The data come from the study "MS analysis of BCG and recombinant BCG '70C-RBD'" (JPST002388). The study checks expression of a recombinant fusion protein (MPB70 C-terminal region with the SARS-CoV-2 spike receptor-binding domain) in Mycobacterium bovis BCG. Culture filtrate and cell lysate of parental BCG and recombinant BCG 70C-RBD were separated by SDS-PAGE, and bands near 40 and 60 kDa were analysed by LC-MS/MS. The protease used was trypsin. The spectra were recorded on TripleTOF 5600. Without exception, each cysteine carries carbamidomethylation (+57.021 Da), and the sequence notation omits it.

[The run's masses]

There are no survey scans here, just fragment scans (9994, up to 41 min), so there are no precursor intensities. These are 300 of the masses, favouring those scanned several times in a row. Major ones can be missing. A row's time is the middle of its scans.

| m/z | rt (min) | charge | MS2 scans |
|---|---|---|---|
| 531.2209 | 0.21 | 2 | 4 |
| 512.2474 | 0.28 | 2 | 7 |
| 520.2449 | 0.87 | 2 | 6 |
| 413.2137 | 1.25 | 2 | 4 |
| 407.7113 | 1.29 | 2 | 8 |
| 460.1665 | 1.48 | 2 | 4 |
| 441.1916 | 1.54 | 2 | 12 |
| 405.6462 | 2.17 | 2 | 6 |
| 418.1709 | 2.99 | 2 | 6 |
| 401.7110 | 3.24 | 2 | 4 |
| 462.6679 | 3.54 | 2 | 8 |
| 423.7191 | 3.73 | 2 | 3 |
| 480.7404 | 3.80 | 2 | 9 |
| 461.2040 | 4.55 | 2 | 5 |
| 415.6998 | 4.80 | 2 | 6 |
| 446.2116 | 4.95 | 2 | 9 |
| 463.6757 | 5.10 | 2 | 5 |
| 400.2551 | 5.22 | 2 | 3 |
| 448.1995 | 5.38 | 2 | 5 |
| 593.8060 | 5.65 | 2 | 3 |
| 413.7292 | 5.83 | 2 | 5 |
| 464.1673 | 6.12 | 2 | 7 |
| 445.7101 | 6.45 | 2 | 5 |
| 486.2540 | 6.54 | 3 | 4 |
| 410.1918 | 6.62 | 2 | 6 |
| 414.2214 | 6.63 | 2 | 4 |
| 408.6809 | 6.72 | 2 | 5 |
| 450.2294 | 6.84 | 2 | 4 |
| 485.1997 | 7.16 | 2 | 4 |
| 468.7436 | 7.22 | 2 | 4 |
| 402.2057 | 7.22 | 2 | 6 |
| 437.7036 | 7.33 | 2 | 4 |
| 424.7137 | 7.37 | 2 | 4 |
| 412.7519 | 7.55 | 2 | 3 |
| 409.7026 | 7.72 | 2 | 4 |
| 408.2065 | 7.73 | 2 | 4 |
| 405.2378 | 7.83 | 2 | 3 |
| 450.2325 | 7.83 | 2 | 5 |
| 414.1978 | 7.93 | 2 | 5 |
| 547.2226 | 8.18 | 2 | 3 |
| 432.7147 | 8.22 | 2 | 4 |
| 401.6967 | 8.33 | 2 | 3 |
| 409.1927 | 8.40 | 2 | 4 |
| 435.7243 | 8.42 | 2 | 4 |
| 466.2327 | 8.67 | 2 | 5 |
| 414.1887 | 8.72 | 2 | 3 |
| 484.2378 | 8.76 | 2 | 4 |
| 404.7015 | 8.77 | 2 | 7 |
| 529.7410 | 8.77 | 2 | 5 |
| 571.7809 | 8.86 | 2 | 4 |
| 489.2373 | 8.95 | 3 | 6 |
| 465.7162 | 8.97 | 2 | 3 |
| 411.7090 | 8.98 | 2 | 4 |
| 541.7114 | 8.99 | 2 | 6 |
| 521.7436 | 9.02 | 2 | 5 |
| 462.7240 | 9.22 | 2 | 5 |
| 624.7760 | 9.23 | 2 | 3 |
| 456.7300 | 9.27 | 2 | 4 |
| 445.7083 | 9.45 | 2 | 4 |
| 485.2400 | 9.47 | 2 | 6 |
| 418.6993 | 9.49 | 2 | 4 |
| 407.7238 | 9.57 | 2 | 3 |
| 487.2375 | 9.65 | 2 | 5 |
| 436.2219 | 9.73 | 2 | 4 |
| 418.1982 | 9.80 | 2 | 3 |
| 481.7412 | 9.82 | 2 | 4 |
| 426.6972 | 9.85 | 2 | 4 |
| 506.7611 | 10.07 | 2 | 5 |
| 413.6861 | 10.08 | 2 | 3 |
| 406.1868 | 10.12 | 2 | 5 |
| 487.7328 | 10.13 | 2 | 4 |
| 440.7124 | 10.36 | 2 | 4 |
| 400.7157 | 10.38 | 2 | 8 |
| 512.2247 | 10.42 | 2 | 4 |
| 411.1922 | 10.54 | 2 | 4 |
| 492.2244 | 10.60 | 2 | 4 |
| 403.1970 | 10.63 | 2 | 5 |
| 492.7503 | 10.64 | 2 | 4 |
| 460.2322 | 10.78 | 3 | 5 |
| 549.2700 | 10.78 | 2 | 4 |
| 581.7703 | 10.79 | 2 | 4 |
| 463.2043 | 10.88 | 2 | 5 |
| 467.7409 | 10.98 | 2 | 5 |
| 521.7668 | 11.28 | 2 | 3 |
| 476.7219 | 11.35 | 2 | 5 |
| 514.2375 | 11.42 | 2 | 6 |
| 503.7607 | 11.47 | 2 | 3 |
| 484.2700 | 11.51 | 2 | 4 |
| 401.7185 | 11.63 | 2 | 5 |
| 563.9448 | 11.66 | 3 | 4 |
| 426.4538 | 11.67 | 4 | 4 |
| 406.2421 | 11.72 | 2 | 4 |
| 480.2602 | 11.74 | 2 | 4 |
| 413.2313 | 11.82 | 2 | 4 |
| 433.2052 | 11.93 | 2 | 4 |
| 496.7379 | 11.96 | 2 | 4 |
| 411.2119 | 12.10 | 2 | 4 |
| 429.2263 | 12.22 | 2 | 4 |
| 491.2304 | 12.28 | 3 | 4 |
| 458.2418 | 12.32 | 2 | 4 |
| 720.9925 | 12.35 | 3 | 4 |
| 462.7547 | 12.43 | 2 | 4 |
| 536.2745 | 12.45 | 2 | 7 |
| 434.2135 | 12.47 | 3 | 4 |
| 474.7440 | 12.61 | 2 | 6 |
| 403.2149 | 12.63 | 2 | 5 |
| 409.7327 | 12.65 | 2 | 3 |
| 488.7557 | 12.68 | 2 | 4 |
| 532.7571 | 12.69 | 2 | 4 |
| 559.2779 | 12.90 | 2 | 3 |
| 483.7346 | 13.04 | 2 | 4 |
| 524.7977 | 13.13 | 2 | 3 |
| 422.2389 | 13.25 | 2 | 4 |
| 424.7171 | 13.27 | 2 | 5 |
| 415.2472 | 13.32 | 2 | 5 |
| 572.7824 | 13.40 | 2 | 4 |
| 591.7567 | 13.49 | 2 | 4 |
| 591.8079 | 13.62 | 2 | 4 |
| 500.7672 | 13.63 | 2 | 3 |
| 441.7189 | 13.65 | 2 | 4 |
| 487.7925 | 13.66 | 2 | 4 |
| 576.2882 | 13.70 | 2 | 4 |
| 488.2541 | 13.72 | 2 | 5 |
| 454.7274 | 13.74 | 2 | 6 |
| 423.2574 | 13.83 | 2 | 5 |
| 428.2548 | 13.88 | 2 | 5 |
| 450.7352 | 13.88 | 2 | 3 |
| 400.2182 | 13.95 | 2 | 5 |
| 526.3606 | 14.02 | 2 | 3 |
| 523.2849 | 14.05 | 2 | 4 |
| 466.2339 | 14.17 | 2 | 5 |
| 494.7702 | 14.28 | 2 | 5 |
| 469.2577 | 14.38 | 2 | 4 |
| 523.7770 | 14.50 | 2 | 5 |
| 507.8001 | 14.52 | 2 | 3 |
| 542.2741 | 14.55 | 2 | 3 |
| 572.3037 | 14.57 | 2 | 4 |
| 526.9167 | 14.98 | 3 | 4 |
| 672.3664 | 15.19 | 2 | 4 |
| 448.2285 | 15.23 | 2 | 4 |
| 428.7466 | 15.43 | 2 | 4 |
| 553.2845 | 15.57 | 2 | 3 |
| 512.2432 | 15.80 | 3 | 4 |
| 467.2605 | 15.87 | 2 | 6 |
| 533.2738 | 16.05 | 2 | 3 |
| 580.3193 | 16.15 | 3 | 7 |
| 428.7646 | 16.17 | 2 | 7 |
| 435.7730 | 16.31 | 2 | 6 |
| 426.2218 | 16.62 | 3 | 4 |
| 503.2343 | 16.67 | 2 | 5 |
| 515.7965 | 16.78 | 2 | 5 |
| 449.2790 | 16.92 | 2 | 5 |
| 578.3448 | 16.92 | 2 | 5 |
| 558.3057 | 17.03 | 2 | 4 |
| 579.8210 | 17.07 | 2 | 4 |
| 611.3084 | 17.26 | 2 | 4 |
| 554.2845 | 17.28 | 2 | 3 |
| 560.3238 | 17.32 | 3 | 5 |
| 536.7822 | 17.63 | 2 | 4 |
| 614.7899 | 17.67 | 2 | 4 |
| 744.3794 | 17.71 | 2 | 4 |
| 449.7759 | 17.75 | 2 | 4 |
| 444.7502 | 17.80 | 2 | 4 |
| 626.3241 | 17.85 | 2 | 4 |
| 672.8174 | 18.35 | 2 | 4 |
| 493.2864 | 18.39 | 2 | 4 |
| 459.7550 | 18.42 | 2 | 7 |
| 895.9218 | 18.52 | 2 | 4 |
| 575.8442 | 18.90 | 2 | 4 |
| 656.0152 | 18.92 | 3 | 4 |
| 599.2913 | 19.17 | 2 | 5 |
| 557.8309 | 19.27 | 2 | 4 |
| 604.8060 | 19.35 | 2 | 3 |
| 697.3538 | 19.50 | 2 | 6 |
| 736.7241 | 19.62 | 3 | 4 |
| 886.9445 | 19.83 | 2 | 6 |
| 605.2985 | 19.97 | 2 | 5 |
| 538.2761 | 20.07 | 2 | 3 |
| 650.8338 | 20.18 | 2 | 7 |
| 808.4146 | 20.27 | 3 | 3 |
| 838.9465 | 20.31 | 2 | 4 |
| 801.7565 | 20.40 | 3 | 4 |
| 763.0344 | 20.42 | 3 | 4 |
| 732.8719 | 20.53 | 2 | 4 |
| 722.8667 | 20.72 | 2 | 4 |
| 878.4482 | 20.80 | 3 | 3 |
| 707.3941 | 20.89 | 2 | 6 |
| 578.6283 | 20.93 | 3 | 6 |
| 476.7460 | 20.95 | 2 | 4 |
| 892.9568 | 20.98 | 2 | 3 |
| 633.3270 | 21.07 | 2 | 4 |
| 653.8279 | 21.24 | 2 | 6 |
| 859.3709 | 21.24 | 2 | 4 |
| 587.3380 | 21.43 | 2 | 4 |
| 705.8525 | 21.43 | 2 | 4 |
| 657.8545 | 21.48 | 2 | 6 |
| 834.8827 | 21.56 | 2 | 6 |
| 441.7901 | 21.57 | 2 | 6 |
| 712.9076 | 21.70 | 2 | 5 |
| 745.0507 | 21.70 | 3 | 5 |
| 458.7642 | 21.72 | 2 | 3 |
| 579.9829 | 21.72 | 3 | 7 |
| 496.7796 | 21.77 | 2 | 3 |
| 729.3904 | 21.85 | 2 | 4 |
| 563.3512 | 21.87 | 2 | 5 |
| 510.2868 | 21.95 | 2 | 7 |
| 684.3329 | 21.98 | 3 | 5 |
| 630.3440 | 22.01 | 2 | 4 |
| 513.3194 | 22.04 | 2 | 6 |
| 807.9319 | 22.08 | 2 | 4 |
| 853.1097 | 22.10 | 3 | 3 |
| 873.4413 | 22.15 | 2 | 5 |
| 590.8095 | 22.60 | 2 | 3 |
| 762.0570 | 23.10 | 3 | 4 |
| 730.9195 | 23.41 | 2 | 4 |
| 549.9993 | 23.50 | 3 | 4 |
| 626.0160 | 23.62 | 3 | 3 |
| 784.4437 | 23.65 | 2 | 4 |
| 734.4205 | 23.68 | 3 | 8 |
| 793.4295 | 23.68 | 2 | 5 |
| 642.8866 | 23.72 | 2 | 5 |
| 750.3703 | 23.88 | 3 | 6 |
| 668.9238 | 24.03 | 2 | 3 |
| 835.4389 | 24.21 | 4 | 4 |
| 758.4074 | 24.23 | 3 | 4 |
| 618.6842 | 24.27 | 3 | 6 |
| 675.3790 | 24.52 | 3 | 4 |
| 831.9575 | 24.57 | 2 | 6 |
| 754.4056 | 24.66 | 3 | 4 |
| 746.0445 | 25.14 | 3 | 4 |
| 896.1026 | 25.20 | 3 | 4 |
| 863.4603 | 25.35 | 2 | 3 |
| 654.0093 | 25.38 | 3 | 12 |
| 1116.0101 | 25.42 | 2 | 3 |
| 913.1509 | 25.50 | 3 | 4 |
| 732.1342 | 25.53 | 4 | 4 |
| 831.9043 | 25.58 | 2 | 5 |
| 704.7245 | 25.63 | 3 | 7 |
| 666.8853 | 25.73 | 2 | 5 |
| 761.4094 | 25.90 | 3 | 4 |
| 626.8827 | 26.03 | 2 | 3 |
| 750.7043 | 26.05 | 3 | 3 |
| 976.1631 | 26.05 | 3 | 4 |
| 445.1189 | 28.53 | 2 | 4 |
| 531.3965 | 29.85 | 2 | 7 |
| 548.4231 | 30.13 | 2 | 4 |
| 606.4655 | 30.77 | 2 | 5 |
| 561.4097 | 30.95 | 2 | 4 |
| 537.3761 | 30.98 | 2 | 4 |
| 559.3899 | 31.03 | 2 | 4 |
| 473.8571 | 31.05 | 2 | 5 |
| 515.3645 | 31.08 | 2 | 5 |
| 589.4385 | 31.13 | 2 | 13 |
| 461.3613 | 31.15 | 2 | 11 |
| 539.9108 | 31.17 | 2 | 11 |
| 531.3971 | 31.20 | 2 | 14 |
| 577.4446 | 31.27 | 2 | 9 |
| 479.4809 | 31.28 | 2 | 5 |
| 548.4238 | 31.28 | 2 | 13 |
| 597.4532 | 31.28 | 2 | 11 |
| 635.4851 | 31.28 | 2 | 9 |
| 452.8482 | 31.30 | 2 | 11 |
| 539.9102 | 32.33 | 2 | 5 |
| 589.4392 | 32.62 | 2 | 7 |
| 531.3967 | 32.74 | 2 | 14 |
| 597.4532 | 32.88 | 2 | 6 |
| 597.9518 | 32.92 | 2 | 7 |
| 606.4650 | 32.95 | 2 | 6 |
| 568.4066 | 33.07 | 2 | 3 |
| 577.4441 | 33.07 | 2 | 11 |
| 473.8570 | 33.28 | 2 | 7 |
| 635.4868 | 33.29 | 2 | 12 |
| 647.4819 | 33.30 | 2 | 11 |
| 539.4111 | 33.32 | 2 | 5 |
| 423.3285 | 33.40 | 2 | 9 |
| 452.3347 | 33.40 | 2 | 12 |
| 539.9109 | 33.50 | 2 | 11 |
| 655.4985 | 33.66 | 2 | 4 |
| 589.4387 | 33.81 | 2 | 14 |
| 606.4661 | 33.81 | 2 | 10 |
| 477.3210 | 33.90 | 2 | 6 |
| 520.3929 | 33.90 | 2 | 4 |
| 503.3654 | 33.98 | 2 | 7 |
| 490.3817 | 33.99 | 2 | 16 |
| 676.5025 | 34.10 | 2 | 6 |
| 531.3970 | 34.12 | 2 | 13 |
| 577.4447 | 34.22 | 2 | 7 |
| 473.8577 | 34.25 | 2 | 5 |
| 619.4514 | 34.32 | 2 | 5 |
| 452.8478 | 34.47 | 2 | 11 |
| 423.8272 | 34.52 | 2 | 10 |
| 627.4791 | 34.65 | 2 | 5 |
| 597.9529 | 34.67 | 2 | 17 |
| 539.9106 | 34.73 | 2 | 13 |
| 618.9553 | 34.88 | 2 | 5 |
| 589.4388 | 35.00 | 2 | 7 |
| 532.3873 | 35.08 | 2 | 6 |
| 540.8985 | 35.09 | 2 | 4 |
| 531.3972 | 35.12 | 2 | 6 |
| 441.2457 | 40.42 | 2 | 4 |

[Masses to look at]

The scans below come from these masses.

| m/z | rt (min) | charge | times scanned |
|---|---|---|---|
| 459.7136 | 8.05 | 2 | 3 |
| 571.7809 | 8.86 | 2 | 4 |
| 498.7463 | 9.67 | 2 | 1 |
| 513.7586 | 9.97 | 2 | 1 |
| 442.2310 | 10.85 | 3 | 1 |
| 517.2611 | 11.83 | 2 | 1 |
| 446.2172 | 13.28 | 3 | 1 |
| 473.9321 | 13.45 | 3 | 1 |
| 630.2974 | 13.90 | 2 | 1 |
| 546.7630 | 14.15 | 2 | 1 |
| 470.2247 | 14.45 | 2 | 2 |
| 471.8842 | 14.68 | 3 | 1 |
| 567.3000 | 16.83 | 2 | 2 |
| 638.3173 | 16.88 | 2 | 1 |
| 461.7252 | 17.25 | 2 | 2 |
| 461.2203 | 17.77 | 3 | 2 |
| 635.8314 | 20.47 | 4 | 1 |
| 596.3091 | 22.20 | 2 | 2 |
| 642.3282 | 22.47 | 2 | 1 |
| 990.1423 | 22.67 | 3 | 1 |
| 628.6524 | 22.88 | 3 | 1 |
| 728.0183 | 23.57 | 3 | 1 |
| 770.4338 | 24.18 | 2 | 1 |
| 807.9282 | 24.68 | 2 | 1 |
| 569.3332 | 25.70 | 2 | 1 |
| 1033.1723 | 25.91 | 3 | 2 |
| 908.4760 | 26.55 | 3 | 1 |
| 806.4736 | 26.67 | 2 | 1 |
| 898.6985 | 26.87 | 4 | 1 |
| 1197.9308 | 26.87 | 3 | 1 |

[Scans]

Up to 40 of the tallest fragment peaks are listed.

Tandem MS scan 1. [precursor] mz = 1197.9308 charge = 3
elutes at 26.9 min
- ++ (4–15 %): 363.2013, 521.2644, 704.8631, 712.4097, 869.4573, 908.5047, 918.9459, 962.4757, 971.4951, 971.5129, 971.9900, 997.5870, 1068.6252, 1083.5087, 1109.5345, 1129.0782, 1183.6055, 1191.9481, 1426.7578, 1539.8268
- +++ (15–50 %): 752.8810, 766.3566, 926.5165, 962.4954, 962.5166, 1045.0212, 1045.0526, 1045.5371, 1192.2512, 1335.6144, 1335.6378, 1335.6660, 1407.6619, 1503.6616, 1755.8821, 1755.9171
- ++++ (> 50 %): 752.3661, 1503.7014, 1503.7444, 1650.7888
Ranking:
1) TGAAGIGLATLAADGSVLDTWFPAPELTESGTSATSR (fairly high, 90%)
Matched peaks: 363.20 [y(3)]; 521.26 [y(5)]; 766.36 [y(8)]; 1109.53 [y(11)]; 1335.64 [y(13)]; 1503.74 [y(15)]; 752.37 [y(15)(2+)]; 1650.79 [y(16)]; 918.95 [y(17)(2+)]; 1083.51 [y(20)(2+)]; 712.41 [b(9)]; 926.52 [b(11)]; 997.59 [b(12)]; 1068.63 [b(13)]; 1183.61 [b(14)]; 1426.76 [b(17)]; 1539.83 [b(18)]; 1755.92 [b(20)]; 908.50 [b(11)-H2O]; 1191.95 [precursor-H2O(3+)]; 1192.25 [precursor-NH3(3+)]

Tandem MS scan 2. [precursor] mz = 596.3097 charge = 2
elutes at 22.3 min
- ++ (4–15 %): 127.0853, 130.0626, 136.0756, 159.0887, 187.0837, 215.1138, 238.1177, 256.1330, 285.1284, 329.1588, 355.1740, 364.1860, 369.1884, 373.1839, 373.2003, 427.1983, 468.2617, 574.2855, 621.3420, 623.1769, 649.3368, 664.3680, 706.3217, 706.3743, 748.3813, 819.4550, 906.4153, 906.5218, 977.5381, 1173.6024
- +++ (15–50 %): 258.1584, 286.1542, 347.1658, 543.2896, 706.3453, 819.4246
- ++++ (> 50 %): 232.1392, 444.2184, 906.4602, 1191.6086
Ranking:
1) VWSLYVPN(+0.98)GR (high, 99%)
Matched peaks: 232.14 [y(2)]; 347.17 [y(3)]; 444.22 [y(4)]; 543.29 [y(5)]; 706.35 [y(6)]; 819.42 [y(7)]; 906.46 [y(8)]; 286.15 [b(2)]; 373.18 [b(3)]; 649.34 [b(5)]; 215.11 [y(2)-NH3]; 329.16 [y(3)-H2O]; 427.20 [y(4)-NH3]; 355.17 [b(3)-H2O]; 468.26 [b(4)-H2O]; 258.16 [a(2)]; 621.34 [a(5)]; 1191.61 [precursor]; 364.19 [internal-SLY]; 136.08 [Imm-Y]; 159.09 [Imm-W]

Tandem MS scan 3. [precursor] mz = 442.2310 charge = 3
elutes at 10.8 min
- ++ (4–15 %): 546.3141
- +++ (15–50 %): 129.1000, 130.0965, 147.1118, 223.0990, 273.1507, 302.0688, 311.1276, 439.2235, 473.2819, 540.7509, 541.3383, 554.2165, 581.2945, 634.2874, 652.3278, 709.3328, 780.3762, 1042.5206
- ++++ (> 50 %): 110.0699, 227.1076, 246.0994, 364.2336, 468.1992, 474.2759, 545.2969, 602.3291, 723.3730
Ranking:
1) IIHCGAAGAGQAAK (high, 99%)
Matched peaks: 147.11 [y(1)]; 474.28 [y(5)]; 545.30 [y(6)]; 273.15 [y(6)(2+)]; 602.33 [y(7)]; 364.23 [b(3)]; 581.29 [b(5)]; 652.33 [b(6)]; 723.37 [b(7)]; 780.38 [b(8)]; 129.10 [y(1)-H2O]; 468.20 [internal-IHCG]; 110.07 [Imm-H]

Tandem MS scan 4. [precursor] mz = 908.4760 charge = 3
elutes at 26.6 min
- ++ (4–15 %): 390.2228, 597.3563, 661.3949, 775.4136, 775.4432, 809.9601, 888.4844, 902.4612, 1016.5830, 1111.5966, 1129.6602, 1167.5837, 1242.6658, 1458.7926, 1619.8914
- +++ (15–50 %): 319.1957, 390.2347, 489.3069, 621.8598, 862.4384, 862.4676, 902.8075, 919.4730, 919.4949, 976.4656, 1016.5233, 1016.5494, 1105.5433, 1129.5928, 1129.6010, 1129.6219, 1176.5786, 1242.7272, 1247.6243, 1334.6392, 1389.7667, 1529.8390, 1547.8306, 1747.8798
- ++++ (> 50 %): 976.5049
Ranking:
1) QLLELYGAQIIFSAAEGGSNTAVATAK (high, 99%)
Matched peaks: 319.20 [y(3)]; 390.23 [y(4)]; 489.31 [y(5)]; 661.39 [y(7)]; 775.44 [y(8)]; 862.47 [y(9)]; 919.49 [y(10)]; 976.50 [y(11)]; 1105.54 [y(12)]; 1176.58 [y(13)]; 1247.62 [y(14)]; 1334.64 [y(15)]; 597.36 [b(5)]; 888.48 [b(8)]; 1016.55 [b(9)]; 1129.62 [b(10)]; 1242.73 [b(11)]; 1389.77 [b(12)]; 1547.83 [b(14)]; 1747.88 [b(16)]; 1111.60 [b(10)-H2O]; 1458.79 [b(13)-H2O]; 1529.84 [b(14)-H2O]; 902.46 [precursor-H2O(3+)]; 902.81 [precursor-NH3(3+)]

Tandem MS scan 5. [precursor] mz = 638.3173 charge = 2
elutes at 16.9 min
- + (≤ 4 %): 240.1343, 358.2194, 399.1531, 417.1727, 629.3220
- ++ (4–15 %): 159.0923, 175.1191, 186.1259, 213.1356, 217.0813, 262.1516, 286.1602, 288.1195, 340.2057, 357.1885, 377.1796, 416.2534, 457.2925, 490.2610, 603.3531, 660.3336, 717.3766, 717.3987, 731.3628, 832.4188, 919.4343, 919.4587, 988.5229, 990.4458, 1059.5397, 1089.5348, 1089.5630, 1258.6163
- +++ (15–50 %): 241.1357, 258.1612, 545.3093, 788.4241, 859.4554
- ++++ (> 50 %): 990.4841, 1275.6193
Ranking:
1) WVASTADEGALR (high, 99%)
Matched peaks: 175.12 [y(1)]; 416.25 [y(4)]; 545.31 [y(5)]; 660.33 [y(6)]; 832.42 [y(8)]; 919.46 [y(9)]; 990.48 [y(10)]; 1089.56 [y(11)]; 286.16 [b(2)]; 357.19 [b(3)]; 731.36 [b(7)]; 258.16 [a(2)]; 629.32 [precursor-H2O(2+)]; 288.12 [internal-TAD]; 159.09 [Imm-W]

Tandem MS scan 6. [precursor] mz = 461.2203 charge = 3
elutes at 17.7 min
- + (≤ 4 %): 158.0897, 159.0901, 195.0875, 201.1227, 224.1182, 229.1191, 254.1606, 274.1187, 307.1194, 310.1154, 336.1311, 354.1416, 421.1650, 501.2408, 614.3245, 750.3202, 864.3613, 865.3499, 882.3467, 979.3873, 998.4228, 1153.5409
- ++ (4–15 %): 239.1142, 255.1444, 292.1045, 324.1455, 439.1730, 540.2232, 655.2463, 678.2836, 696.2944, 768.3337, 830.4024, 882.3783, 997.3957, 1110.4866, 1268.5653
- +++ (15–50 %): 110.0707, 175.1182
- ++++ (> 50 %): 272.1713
Ranking:
1) IDWHTDLNDPR (high, 99%)
Matched peaks: 175.12 [y(1)]; 272.17 [y(2)]; 501.24 [y(4)]; 614.32 [y(5)]; 830.40 [y(7)]; 1153.54 [y(9)]; 1268.57 [y(10)]; 229.12 [b(2)]; 768.33 [b(6)]; 1110.49 [b(9)]; 158.09 [y(1)-NH3]; 254.16 [y(2)-H2O]; 255.14 [y(2)-NH3]; 750.32 [b(6)-H2O]; 201.12 [a(2)]; 239.11 [internal-HT]; 324.15 [internal-WH]; 336.13 [internal-HTD-H2O]; 354.14 [internal-HTD]; 439.17 [internal-DWH]; 540.22 [internal-DWHT]; 110.07 [Imm-H]; 159.09 [Imm-W]

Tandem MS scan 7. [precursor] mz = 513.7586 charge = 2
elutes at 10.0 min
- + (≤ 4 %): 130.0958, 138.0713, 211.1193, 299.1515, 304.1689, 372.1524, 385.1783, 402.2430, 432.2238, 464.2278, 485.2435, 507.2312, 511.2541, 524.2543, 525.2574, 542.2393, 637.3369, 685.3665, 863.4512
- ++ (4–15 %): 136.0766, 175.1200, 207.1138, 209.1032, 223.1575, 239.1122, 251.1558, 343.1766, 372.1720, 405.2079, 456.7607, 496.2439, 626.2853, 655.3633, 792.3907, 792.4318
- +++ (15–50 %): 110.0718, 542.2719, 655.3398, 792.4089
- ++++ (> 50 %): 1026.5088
Ranking:
1) YAHLHTER (high, 99%)
Matched peaks: 175.12 [y(1)]; 304.17 [y(2)]; 405.21 [y(3)]; 542.27 [y(4)]; 655.36 [y(5)]; 792.41 [y(6)]; 863.45 [y(7)]; 432.22 [y(7)(2+)]; 372.17 [b(3)]; 485.24 [b(4)]; 524.25 [y(4)-H2O]; 525.26 [y(4)-NH3]; 637.34 [y(5)-H2O]; 207.11 [a(2)]; 1026.51 [precursor]; 110.07 [Imm-H]; 136.08 [Imm-Y]

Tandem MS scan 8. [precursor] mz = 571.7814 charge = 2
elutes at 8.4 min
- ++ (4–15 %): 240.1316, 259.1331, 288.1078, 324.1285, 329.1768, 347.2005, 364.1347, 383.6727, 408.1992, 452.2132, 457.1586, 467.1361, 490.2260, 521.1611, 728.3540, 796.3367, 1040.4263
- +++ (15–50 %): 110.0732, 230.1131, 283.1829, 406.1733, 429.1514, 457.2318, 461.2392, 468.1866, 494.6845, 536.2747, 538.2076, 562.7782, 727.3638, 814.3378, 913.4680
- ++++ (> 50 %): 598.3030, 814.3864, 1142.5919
Ranking:
1) AGTVSEHNATR (high, 99%)
Matched peaks: 347.20 [y(3)]; 461.24 [y(4)]; 598.30 [y(5)]; 727.36 [y(6)]; 814.39 [y(7)]; 913.47 [y(8)]; 457.23 [y(8)(2+)]; 536.27 [y(10)(2+)]; 230.11 [b(3)]; 329.18 [b(4)]; 796.34 [b(8)]; 259.13 [y(2)-NH3]; 562.78 [precursor-H2O(2+)]; 468.19 [internal-SEHN]; 110.07 [Imm-H]

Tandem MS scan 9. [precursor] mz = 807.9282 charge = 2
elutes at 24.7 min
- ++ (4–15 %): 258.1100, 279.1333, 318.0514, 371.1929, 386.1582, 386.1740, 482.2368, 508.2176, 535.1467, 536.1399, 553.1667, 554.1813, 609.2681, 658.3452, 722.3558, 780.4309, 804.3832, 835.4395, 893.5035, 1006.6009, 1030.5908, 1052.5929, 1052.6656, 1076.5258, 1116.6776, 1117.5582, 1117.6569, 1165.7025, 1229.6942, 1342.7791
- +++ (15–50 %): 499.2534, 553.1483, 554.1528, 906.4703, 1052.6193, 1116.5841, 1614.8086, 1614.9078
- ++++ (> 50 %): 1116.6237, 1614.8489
Ranking:
1) DAAQLPLALLTADM(+15.99)R (high, 99%)
Matched peaks: 508.22 [y(4)]; 609.27 [y(5)]; 722.36 [y(6)]; 835.44 [y(7)]; 906.47 [y(8)]; 1116.62 [y(10)]; 1229.69 [y(11)]; 258.11 [b(3)]; 386.17 [b(4)]; 499.25 [b(5)]; 780.43 [b(8)]; 893.50 [b(9)]; 1006.60 [b(10)]; 1052.62 [y(10)-CH4SO]; 1165.70 [y(11)-CH4SO]; 1614.85 [precursor]

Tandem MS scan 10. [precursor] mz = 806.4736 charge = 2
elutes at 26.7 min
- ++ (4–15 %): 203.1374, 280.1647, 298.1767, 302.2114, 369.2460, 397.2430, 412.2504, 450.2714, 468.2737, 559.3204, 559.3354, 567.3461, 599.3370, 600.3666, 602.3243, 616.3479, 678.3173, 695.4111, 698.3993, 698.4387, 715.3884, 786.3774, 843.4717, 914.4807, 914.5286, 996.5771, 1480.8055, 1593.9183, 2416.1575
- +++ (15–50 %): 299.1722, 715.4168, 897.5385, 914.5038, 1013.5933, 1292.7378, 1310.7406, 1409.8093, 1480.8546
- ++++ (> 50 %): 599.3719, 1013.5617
Ranking:
1) VAQIFGVQAVPTVVAL (high, 99%)
Matched peaks: 203.14 [y(2)]; 302.21 [y(3)]; 599.37 [y(6)]; 698.44 [y(7)]; 897.54 [y(9)]; 996.58 [y(10)]; 299.17 [b(3)]; 412.25 [b(4)]; 559.32 [b(5)]; 616.35 [b(6)]; 715.42 [b(7)]; 843.47 [b(8)]; 914.50 [b(9)]; 1013.59 [b(10)]; 1310.74 [b(13)]; 1409.81 [b(14)]; 1480.85 [b(15)]; 698.40 [b(7)-NH3]; 1292.74 [b(13)-H2O]; 280.16 [internal-VPT-H2O]; 298.18 [internal-VPT]; 397.24 [internal-VPTV]; 468.27 [internal-PTVVA]; 600.37 [y(6) isotope]

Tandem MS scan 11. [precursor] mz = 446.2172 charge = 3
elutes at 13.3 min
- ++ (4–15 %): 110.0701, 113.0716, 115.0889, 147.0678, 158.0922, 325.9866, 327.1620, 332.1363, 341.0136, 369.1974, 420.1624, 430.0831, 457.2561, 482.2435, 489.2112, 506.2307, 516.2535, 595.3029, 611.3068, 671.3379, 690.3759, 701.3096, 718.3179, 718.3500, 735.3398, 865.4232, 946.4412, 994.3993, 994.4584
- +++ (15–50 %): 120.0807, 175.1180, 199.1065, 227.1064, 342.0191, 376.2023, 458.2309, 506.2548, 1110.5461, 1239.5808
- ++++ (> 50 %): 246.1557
Ranking:
1) PEFPDRHPDAR (high, 99%)
Matched peaks: 175.12 [y(1)]; 246.16 [y(2)]; 458.23 [y(4)]; 595.30 [y(5)]; 376.20 [y(6)(2+)]; 482.24 [y(8)(2+)]; 1110.55 [y(9)]; 1239.58 [y(10)]; 227.11 [b(2)]; 158.09 [y(1)-NH3]; 946.44 [y(8)-NH3]; 611.31 [y(10)-H2O(2+)]; 199.11 [a(2)]; 506.25 [internal-PDRH]; 516.25 [internal-FPDR]; 718.32 [internal-PDRHPD]; 110.07 [Imm-H]; 120.08 [Imm-F]

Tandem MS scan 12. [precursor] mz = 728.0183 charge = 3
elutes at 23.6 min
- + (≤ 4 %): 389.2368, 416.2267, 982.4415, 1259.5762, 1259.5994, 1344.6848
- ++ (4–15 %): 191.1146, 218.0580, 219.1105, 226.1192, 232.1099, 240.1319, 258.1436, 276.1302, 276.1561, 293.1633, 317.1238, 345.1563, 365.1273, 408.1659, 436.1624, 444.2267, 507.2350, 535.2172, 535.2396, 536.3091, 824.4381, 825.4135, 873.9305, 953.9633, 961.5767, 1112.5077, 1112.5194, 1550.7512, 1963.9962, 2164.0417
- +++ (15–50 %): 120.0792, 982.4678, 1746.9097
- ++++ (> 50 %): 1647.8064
Ranking:
1) AFGCVPTDEEDRVVAFLEK (high, 99%)
Matched peaks: 276.16 [y(2)]; 389.24 [y(3)]; 536.31 [y(4)]; 961.58 [y(8)]; 1550.75 [y(13)]; 1647.81 [y(14)]; 824.44 [y(14)(2+)]; 1746.91 [y(15)]; 873.93 [y(15)(2+)]; 1964.00 [y(17)]; 982.47 [y(17)(2+)]; 219.11 [b(2)]; 276.13 [b(3)]; 436.16 [b(4)]; 535.24 [b(5)]; 953.96 [b(17)(2+)]; 258.14 [y(2)-H2O]; 191.11 [a(2)]; 408.17 [a(4)]; 507.24 [a(5)]; 218.06 [internal-GC]; 317.12 [internal-GCV]; 365.13 [internal-FGC]; 120.08 [Imm-F]

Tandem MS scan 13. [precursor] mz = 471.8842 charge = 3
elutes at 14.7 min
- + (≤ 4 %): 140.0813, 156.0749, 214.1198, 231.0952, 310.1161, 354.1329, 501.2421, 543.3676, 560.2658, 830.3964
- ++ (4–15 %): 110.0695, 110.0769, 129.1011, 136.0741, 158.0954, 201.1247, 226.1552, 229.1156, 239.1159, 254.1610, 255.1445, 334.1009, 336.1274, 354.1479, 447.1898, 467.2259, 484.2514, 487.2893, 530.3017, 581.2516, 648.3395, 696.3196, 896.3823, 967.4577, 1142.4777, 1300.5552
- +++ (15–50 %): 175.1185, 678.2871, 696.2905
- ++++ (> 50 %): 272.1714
Compared with scan 6, the neutral mass is about 31.99 Da heavier. The peaks in common include scan 6's b(2), y(1), y(2), y(4) and y(7). Shifted by that mass: that scan's b(9) to 1142.48, y(10) to 1300.56.
Ranking:
1) IDW(+31.99)HTDLNDPR (fairly high, 90%)
Matched peaks: 175.12 [y(1)]; 272.17 [y(2)]; 501.24 [y(4)]; 830.40 [y(7)]; 967.46 [y(8)]; 1300.56 [y(10)]; 229.12 [b(2)]; 447.19 [b(3)]; 1142.48 [b(9)]; 158.10 [y(1)-NH3]; 254.16 [y(2)-H2O]; 255.14 [y(2)-NH3]; 201.12 [a(2)]; 239.12 [internal-HT]; 334.10 [internal-DW(+31.99)]; 467.23 [internal-HTDL]; 110.07 [Imm-H]

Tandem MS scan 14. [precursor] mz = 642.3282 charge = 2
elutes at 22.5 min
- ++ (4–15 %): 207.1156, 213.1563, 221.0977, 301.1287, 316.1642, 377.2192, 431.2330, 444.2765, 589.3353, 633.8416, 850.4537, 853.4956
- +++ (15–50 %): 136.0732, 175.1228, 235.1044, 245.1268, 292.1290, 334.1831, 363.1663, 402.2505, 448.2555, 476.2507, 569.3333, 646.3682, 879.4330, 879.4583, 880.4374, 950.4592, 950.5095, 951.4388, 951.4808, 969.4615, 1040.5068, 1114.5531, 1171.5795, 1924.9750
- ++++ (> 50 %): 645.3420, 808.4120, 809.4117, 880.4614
Ranking:
1) LGYAAYGWGLGR (high, 99%)
Matched peaks: 175.12 [y(1)]; 402.25 [y(4)]; 645.34 [y(6)]; 808.41 [y(7)]; 879.46 [y(8)]; 950.46 [y(9)]; 334.18 [b(3)]; 476.25 [b(5)]; 316.16 [b(3)-H2O]; 448.26 [a(5)]; 633.84 [precursor-NH3(2+)]; 292.13 [internal-GYA]; 301.13 [internal-GWG]; 363.17 [internal-GYAA]; 136.07 [Imm-Y]

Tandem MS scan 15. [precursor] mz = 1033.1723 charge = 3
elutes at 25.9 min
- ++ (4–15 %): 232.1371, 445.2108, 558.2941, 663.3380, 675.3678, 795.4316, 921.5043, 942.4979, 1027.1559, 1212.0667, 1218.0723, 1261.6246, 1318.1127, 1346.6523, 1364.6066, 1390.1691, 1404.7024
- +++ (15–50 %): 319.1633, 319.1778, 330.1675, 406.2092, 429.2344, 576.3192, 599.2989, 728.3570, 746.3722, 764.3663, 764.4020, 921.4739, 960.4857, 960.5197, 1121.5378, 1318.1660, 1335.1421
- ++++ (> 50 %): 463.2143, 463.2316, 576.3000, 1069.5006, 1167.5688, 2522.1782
Ranking:
1) SELVFSTPVPTM(+15.99)VEISNEAEM(+15.99)VVLGSSGR (high, 99%)
Matched peaks: 232.14 [y(2)]; 319.18 [y(3)]; 406.21 [y(4)]; 463.23 [y(5)]; 576.32 [y(6)]; 675.37 [y(7)]; 921.47 [y(9)]; 1121.54 [y(11)]; 1364.61 [y(13)]; 1069.50 [y(20)(2+)]; 1167.57 [y(22)(2+)]; 1218.07 [y(23)(2+)]; 1261.62 [y(24)(2+)]; 1335.14 [y(25)(2+)]; 330.17 [b(3)]; 429.23 [b(4)]; 576.30 [b(5)]; 663.34 [b(6)]; 764.37 [b(7)]; 960.52 [b(9)]; 1404.70 [b(13)]; 2522.18 [b(23)]; 445.21 [y(5)-H2O]; 1346.65 [y(13)-H2O]; 558.29 [b(5)-H2O]; 746.37 [b(7)-H2O]; 942.50 [b(9)-H2O]; 1027.16 [precursor-H2O(3+)]

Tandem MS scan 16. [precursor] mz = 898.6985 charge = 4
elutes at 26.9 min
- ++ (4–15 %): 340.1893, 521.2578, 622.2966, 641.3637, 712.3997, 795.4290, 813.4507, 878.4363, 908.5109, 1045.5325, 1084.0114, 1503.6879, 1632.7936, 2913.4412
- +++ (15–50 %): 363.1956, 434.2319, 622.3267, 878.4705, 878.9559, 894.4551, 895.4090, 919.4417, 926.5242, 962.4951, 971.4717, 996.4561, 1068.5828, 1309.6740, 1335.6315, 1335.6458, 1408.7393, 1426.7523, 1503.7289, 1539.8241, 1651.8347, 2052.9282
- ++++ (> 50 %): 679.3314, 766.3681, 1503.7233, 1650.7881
The same neutral mass as scan 1, at another charge and at about the same time. The peaks in common include that scan's b(17), b(18), y(3), y(5), y(8), y(13), y(15) and y(16).
Ranking:
1) TGAAGIGLATLAADGSVLDTWFPAPELTESGTSATSR (high, 99%)
Matched peaks: 363.20 [y(3)]; 434.23 [y(4)]; 521.26 [y(5)]; 622.33 [y(6)]; 679.33 [y(7)]; 766.37 [y(8)]; 895.41 [y(9)]; 996.46 [y(10)]; 1335.65 [y(13)]; 1503.73 [y(15)]; 1650.79 [y(16)]; 2052.93 [y(19)]; 641.36 [b(8)]; 712.40 [b(9)]; 813.45 [b(10)]; 926.52 [b(11)]; 1068.58 [b(13)]; 1426.75 [b(17)]; 1539.82 [b(18)]; 2913.44 [b(30)]; 1632.79 [y(16)-H2O]; 795.43 [b(10)-H2O]; 908.51 [b(11)-H2O]; 1309.67 [b(16)-H2O]; 1408.74 [b(17)-H2O]; 894.46 [precursor-NH3(4+)]; 340.19 [internal-PEL]

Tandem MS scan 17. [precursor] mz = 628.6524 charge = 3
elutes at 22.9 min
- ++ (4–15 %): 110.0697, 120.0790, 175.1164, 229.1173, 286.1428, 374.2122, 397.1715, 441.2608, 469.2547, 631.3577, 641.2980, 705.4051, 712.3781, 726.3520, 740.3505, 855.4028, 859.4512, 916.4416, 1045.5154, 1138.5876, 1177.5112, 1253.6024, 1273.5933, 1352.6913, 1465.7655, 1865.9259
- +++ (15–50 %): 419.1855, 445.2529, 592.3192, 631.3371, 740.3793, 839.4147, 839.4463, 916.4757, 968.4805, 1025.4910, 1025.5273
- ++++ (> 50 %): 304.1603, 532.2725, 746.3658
Ranking:
1) IFAHN(+0.98)GVVEGLDVLDER (fairly high, 95%)
Matched peaks: 175.12 [y(1)]; 304.16 [y(2)]; 419.19 [y(3)]; 532.27 [y(4)]; 631.34 [y(5)]; 746.37 [y(6)]; 859.45 [y(7)]; 916.48 [y(8)]; 1045.52 [y(9)]; 469.25 [b(4)]; 641.30 [b(6)]; 740.38 [b(7)]; 839.45 [b(8)]; 968.48 [b(9)]; 1025.49 [b(10)]; 1138.59 [b(11)]; 1253.60 [b(12)]; 1352.69 [b(13)]; 1465.77 [b(14)]; 855.40 [b(16)(2+)]; 286.14 [y(2)-H2O]; 441.26 [a(4)]; 712.38 [a(7)]; 229.12 [internal-VE]; 110.07 [Imm-H]; 120.08 [Imm-F]

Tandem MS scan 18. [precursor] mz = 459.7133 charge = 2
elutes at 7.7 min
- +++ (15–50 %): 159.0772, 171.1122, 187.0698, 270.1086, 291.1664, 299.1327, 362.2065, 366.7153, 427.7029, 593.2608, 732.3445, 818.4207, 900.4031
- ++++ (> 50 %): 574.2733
Ranking:
1) ADASPDAGSK (fairly high, 90%)
Matched peaks: 291.17 [y(3)]; 362.21 [y(4)]; 574.27 [y(6)]; 732.34 [y(8)]; 187.07 [b(2)]; 159.08 [a(2)]

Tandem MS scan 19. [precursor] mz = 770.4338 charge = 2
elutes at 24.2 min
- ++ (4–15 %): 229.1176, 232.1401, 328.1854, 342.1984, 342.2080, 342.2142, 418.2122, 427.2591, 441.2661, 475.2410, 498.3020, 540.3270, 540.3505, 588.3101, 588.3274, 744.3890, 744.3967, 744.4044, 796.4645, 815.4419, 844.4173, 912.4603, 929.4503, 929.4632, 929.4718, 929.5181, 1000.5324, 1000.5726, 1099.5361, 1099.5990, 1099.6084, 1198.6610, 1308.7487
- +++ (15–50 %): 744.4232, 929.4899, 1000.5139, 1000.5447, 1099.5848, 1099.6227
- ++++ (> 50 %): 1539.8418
Ranking:
1) LDIVVANAGVLGWGR (high, 99%)
Matched peaks: 232.14 [y(2)]; 418.21 [y(3)]; 475.24 [y(4)]; 588.33 [y(5)]; 744.42 [y(7)]; 815.44 [y(8)]; 929.49 [y(9)]; 1000.53 [y(10)]; 1099.60 [y(11)]; 1198.66 [y(12)]; 229.12 [b(2)]; 342.20 [b(3)]; 441.27 [b(4)]; 540.35 [b(5)]; 796.46 [b(8)]; 1308.75 [b(13)]; 912.46 [y(9)-NH3]; 1539.84 [precursor]; 328.19 [internal-DIV]; 427.26 [internal-DIVV]

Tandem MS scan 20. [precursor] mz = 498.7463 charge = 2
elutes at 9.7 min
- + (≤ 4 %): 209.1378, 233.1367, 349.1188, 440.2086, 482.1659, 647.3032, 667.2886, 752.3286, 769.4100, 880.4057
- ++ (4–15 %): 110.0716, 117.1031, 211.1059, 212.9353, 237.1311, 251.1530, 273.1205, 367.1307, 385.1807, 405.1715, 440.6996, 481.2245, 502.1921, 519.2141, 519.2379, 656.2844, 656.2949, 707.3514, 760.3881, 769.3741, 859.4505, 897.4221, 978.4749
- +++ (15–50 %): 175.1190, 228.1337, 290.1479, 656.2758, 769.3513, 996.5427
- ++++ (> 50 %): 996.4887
Ranking:
1) VQLHNDDR (high, 99%)
Matched peaks: 175.12 [y(1)]; 290.15 [y(2)]; 405.17 [y(3)]; 519.21 [y(4)]; 656.28 [y(5)]; 769.35 [y(6)]; 385.18 [y(6)(2+)]; 897.42 [y(7)]; 228.13 [b(2)]; 707.35 [b(6)]; 273.12 [y(2)-NH3]; 502.19 [y(4)-NH3]; 752.33 [y(6)-NH3]; 880.41 [y(7)-NH3]; 440.21 [y(7)-H2O(2+)]; 440.70 [y(7)-NH3(2+)]; 211.11 [b(2)-NH3]; 996.49 [precursor]; 251.15 [internal-LH]; 367.13 [internal-HND]; 482.17 [internal-HNDD]; 110.07 [Imm-H]

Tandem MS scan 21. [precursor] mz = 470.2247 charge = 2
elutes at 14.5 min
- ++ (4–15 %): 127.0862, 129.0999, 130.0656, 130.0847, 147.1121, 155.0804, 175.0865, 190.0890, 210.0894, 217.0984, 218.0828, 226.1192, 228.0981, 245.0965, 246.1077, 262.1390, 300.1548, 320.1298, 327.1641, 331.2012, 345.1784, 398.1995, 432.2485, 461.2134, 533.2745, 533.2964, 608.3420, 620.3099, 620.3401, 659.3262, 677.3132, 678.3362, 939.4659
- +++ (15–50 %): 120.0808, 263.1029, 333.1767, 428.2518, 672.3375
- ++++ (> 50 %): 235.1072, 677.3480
Ranking:
1) DFGSTVADK (high, 99%)
Matched peaks: 147.11 [y(1)]; 262.14 [y(2)]; 333.18 [y(3)]; 432.25 [y(4)]; 533.30 [y(5)]; 620.34 [y(6)]; 677.35 [y(7)]; 263.10 [b(2)]; 320.13 [b(3)]; 678.34 [b(7)]; 129.10 [y(1)-H2O]; 130.08 [y(1)-NH3]; 659.33 [y(7)-H2O]; 245.10 [b(2)-H2O]; 235.11 [a(2)]; 461.21 [precursor-H2O(2+)]; 228.10 [internal-GST-H2O]; 246.11 [internal-GST]; 345.18 [internal-GSTV]; 120.08 [Imm-F]

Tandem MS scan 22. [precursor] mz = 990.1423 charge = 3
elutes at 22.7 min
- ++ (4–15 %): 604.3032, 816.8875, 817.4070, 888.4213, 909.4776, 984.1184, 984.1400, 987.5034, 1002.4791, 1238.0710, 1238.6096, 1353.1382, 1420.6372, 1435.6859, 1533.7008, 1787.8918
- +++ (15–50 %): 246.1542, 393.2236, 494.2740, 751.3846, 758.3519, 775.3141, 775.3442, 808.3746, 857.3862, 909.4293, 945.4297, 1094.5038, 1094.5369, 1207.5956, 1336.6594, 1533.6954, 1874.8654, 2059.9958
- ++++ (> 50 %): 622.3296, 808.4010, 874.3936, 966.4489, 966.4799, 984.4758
Ranking:
1) AEVDM(+15.99)NVVATDTGTLVEIQGTGEGATFAR (high, 99%)
Matched peaks: 246.15 [y(2)]; 393.22 [y(3)]; 494.27 [y(4)]; 622.33 [y(6)]; 751.38 [y(7)]; 808.40 [y(8)]; 909.43 [y(9)]; 966.45 [y(10)]; 1094.54 [y(11)]; 1207.60 [y(12)]; 604.30 [y(12)(2+)]; 1336.66 [y(13)]; 1435.69 [y(14)]; 775.31 [b(7)]; 874.39 [b(8)]; 945.43 [b(9)]; 1420.64 [b(14)]; 1533.70 [b(15)]; 1874.87 [b(18)]; 2060.00 [b(20)]; 816.89 [y(16)-NH3(2+)]; 857.39 [b(8)-NH3]; 984.14 [precursor-H2O(3+)]; 984.48 [precursor-NH3(3+)]

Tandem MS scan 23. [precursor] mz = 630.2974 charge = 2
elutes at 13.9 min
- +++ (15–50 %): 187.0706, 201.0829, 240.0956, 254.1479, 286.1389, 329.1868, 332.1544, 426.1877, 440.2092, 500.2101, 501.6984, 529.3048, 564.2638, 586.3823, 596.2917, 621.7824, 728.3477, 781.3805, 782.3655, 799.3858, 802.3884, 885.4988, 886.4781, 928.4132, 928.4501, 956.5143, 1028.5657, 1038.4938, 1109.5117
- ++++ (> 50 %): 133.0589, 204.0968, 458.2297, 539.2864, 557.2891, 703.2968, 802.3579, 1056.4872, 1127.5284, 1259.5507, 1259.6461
Ranking:
1) ATVGEVGNAEQAN (high, 99%)
Matched peaks: 133.06 [y(1)]; 204.10 [y(2)]; 332.15 [y(3)]; 703.30 [y(7)]; 802.36 [y(8)]; 329.19 [b(4)]; 458.23 [b(5)]; 557.29 [b(6)]; 728.35 [b(8)]; 799.39 [b(9)]; 928.45 [b(10)]; 1056.49 [b(11)]; 1127.53 [b(12)]; 187.07 [y(2)-NH3]; 254.15 [b(3)-H2O]; 440.21 [b(5)-H2O]; 539.29 [b(6)-H2O]; 596.29 [b(7)-H2O]; 781.38 [b(9)-H2O]; 782.37 [b(9)-NH3]; 1038.49 [b(11)-H2O]; 1109.51 [b(12)-H2O]; 621.78 [precursor-NH3(2+)]; 201.08 [internal-AE]; 286.14 [internal-VGE]

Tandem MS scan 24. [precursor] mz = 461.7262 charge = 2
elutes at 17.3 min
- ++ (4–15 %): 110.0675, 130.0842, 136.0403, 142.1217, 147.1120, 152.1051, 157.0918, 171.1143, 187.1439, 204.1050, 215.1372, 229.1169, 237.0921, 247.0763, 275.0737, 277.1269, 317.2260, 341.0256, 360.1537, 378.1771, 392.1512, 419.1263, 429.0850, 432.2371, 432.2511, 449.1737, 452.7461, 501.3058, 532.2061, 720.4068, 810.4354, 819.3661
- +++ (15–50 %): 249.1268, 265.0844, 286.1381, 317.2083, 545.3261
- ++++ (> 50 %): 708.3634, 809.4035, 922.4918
Ranking: unassigned

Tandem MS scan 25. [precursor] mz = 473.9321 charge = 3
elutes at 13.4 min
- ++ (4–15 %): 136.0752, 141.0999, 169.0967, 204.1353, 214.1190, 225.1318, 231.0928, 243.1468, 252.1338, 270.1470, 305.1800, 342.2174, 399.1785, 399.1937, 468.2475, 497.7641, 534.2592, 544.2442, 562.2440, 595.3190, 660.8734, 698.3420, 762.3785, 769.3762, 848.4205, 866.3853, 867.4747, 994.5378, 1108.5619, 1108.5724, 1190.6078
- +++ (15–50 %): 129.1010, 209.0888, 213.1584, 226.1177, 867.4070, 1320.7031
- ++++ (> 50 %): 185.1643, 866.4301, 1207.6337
Ranking:
1) VIVNKPATEYTGK (high, 99%)
Matched peaks: 204.14 [y(2)]; 305.18 [y(3)]; 468.25 [y(4)]; 698.34 [y(6)]; 769.38 [y(7)]; 866.43 [y(8)]; 994.54 [y(9)]; 497.76 [y(9)(2+)]; 1108.56 [y(10)]; 1207.63 [y(11)]; 1320.70 [y(12)]; 660.87 [y(12)(2+)]; 213.16 [b(2)]; 129.10 [y(1)-H2O]; 226.12 [y(4)-NH3(2+)]; 848.42 [y(8)-H2O]; 1190.61 [y(11)-NH3]; 595.32 [y(11)-H2O(2+)]; 185.16 [a(2)]; 141.10 [internal-PA-CO]; 169.10 [internal-PA]; 214.12 [internal-VN]; 243.15 [internal-NK]; 252.13 [internal-PAT-H2O]; 270.15 [internal-PAT]; 342.22 [internal-VNK]; 399.19 [internal-PATE]; 136.08 [Imm-Y]

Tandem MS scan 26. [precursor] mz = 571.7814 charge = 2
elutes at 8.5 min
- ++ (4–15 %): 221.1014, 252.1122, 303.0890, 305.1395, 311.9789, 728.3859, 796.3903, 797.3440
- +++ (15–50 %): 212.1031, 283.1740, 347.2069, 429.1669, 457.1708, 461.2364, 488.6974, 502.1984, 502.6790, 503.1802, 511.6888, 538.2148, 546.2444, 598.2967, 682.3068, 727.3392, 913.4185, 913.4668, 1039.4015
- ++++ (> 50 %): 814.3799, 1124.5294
The same precursor as scan 8 and at about the same time. Shared peaks include scan 8's y(3), y(4), y(5), y(7) and y(8).
Ranking:
1) AGTVSEHNATR (high, 99%)
Matched peaks: 347.21 [y(3)]; 461.24 [y(4)]; 598.30 [y(5)]; 727.34 [y(6)]; 814.38 [y(7)]; 913.47 [y(8)]; 682.31 [b(7)]; 796.39 [y(7)-H2O]; 797.34 [y(7)-NH3]; 212.10 [b(3)-H2O]

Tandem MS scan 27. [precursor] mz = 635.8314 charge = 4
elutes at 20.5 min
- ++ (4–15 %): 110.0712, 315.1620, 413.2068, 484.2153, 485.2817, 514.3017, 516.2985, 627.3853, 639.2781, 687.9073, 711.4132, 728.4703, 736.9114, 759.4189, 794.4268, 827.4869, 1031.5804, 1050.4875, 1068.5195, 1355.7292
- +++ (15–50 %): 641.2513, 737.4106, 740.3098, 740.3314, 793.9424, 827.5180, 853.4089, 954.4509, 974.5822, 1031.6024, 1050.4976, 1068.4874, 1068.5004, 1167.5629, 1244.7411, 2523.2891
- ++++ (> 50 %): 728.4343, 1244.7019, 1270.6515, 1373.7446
Ranking:
1) TGESHEVLTNVEGGVGFVTLNRPK (high, 99%)
Matched peaks: 514.30 [y(4)]; 627.39 [y(5)]; 728.43 [y(6)]; 827.52 [y(7)]; 974.58 [y(8)]; 1031.60 [y(9)]; 516.30 [y(9)(2+)]; 1244.70 [y(12)]; 1373.74 [y(13)]; 736.91 [y(14)(2+)]; 793.94 [y(15)(2+)]; 641.25 [b(6)]; 740.33 [b(7)]; 853.41 [b(8)]; 954.45 [b(9)]; 1068.50 [b(10)]; 1167.56 [b(11)]; 711.41 [y(6)-NH3]; 1355.73 [y(13)-H2O]; 1050.49 [b(10)-H2O]; 1270.65 [precursor(2+)]; 315.16 [internal-TNV]; 485.28 [internal-TLNR]; 110.07 [Imm-H]; 737.41 [y(14)(2+) isotope]

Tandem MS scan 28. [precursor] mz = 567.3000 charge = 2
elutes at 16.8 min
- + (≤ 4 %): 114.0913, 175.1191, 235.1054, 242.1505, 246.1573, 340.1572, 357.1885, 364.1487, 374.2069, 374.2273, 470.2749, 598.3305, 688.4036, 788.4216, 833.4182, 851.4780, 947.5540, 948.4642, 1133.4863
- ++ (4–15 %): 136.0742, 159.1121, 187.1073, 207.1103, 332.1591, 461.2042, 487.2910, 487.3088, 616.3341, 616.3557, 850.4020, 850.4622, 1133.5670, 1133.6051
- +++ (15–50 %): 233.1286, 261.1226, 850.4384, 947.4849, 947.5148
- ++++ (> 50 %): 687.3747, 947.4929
Ranking:
1) SVPYAELQAR (high, 99%)
Matched peaks: 175.12 [y(1)]; 246.16 [y(2)]; 374.21 [y(3)]; 487.29 [y(4)]; 616.33 [y(5)]; 687.37 [y(6)]; 850.44 [y(7)]; 947.49 [y(8)]; 187.11 [b(2)]; 357.19 [y(3)-NH3]; 470.27 [y(4)-NH3]; 598.33 [y(5)-H2O]; 833.42 [y(7)-NH3]; 159.11 [a(2)]; 1133.61 [precursor]; 207.11 [internal-YA-CO]; 233.13 [internal-PY-CO]; 235.11 [internal-YA]; 242.15 [internal-LQ]; 261.12 [internal-PY]; 332.16 [internal-PYA]; 364.15 [internal-YAE]; 461.20 [internal-PYAE]; 136.07 [Imm-Y]

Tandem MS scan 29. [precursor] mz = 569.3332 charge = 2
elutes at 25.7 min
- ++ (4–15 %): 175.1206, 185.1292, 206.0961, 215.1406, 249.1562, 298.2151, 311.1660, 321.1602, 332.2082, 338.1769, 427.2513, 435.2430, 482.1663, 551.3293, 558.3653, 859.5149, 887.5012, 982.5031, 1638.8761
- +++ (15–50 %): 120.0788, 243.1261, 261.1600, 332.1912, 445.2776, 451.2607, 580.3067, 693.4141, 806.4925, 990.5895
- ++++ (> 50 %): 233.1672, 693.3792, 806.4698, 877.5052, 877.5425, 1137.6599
Ranking:
1) FLALLELYR (high, 99%)
Matched peaks: 175.12 [y(1)]; 338.18 [y(2)]; 451.26 [y(3)]; 580.31 [y(4)]; 693.38 [y(5)]; 806.47 [y(6)]; 877.51 [y(7)]; 990.59 [y(8)]; 261.16 [b(2)]; 332.19 [b(3)]; 445.28 [b(4)]; 558.37 [b(5)]; 321.16 [y(2)-NH3]; 859.51 [y(7)-H2O]; 427.25 [b(4)-H2O]; 233.17 [a(2)]; 1137.66 [precursor]; 185.13 [internal-LA]; 298.22 [internal-LAL]; 120.08 [Imm-F]

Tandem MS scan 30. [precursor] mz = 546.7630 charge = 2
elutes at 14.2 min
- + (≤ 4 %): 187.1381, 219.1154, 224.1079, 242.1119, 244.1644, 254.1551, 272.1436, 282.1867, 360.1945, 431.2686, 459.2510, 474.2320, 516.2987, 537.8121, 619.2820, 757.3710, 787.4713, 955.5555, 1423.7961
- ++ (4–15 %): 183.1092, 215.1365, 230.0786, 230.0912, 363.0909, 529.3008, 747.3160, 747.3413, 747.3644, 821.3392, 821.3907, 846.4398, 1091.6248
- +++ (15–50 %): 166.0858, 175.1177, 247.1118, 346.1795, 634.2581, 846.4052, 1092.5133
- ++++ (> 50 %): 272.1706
Ranking:
1) VM(+15.99)VICSDPR (high, 99%)
Matched peaks: 175.12 [y(1)]; 272.17 [y(2)]; 474.23 [y(4)]; 634.26 [y(5)]; 747.34 [y(6)]; 846.41 [y(7)]; 247.11 [b(2)]; 346.18 [b(3)]; 459.25 [b(4)]; 619.28 [b(5)]; 821.34 [b(7)]; 254.16 [y(2)-H2O]; 183.11 [b(2)-CH4SO]; 219.12 [a(2)]; 431.27 [a(4)]; 1092.51 [precursor]; 360.19 [internal-M(+15.99)VI]; 363.09 [internal-CSD]

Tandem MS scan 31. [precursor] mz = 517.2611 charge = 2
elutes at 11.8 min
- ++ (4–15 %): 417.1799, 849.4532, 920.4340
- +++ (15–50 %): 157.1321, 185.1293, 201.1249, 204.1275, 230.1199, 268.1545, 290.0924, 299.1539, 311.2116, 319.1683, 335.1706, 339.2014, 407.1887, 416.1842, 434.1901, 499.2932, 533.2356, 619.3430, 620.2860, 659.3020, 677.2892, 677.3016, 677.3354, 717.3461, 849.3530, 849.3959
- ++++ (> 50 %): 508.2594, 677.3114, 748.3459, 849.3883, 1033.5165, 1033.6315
Ranking:
1) LATAGSVDDGK (high, 99%)
Matched peaks: 319.17 [y(3)]; 434.19 [y(4)]; 620.29 [y(6)]; 677.31 [y(7)]; 748.35 [y(8)]; 849.40 [y(9)]; 920.43 [y(10)]; 185.13 [b(2)]; 416.18 [y(4)-H2O]; 659.30 [y(7)-H2O]; 339.20 [b(4)-H2O]; 157.13 [a(2)]; 508.26 [precursor-H2O(2+)]; 1033.52 [precursor]; 417.18 [y(4)-H2O isotope]

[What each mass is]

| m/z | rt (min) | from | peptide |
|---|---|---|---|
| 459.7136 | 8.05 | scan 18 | ADASPDAGSK |
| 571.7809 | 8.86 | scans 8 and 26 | AGTVSEHNATR |
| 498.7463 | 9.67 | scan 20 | VQLHNDDR |
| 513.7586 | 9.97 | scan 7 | YAHLHTER |
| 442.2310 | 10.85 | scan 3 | IIHCGAAGAGQAAK |
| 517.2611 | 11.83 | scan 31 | LATAGSVDDGK |
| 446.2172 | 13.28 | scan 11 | PEFPDRHPDAR |
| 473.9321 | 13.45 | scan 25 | VIVNKPATEYTGK |
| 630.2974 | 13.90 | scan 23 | ATVGEVGNAEQAN |
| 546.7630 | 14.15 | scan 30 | VM(+15.99)VICSDPR |
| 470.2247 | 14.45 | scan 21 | DFGSTVADK |
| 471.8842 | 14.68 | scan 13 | IDW(+31.99)HTDLNDPR |
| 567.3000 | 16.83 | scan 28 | SVPYAELQAR |
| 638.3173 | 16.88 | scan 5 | WVASTADEGALR |
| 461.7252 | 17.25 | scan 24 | unknown |
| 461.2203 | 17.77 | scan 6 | IDWHTDLNDPR |
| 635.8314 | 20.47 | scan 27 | TGESHEVLTNVEGGVGFVTLNRPK |
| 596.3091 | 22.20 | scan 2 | VWSLYVPN(+0.98)GR |
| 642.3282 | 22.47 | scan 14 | LGYAAYGWGLGR |
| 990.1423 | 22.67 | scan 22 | AEVDM(+15.99)NVVATDTGTLVEIQGTGEGATFAR |
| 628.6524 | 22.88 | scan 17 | IFAHN(+0.98)GVVEGLDVLDER |
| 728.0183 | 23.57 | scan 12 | AFGCVPTDEEDRVVAFLEK |
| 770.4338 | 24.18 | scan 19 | LDIVVANAGVLGWGR |
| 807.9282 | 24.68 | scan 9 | DAAQLPLALLTADM(+15.99)R |
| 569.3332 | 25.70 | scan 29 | FLALLELYR |
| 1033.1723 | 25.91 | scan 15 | SELVFSTPVPTM(+15.99)VEISNEAEM(+15.99)VVLGSSGR |
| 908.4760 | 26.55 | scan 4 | QLLELYGAQIIFSAAEGGSNTAVATAK |
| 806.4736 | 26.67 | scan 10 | VAQIFGVQAVPTVVAL |
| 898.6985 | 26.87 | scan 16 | TGAAGIGLATLAADGSVLDTWFPAPELTESGTSATSR |
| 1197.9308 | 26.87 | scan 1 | TGAAGIGLATLAADGSVLDTWFPAPELTESGTSATSR |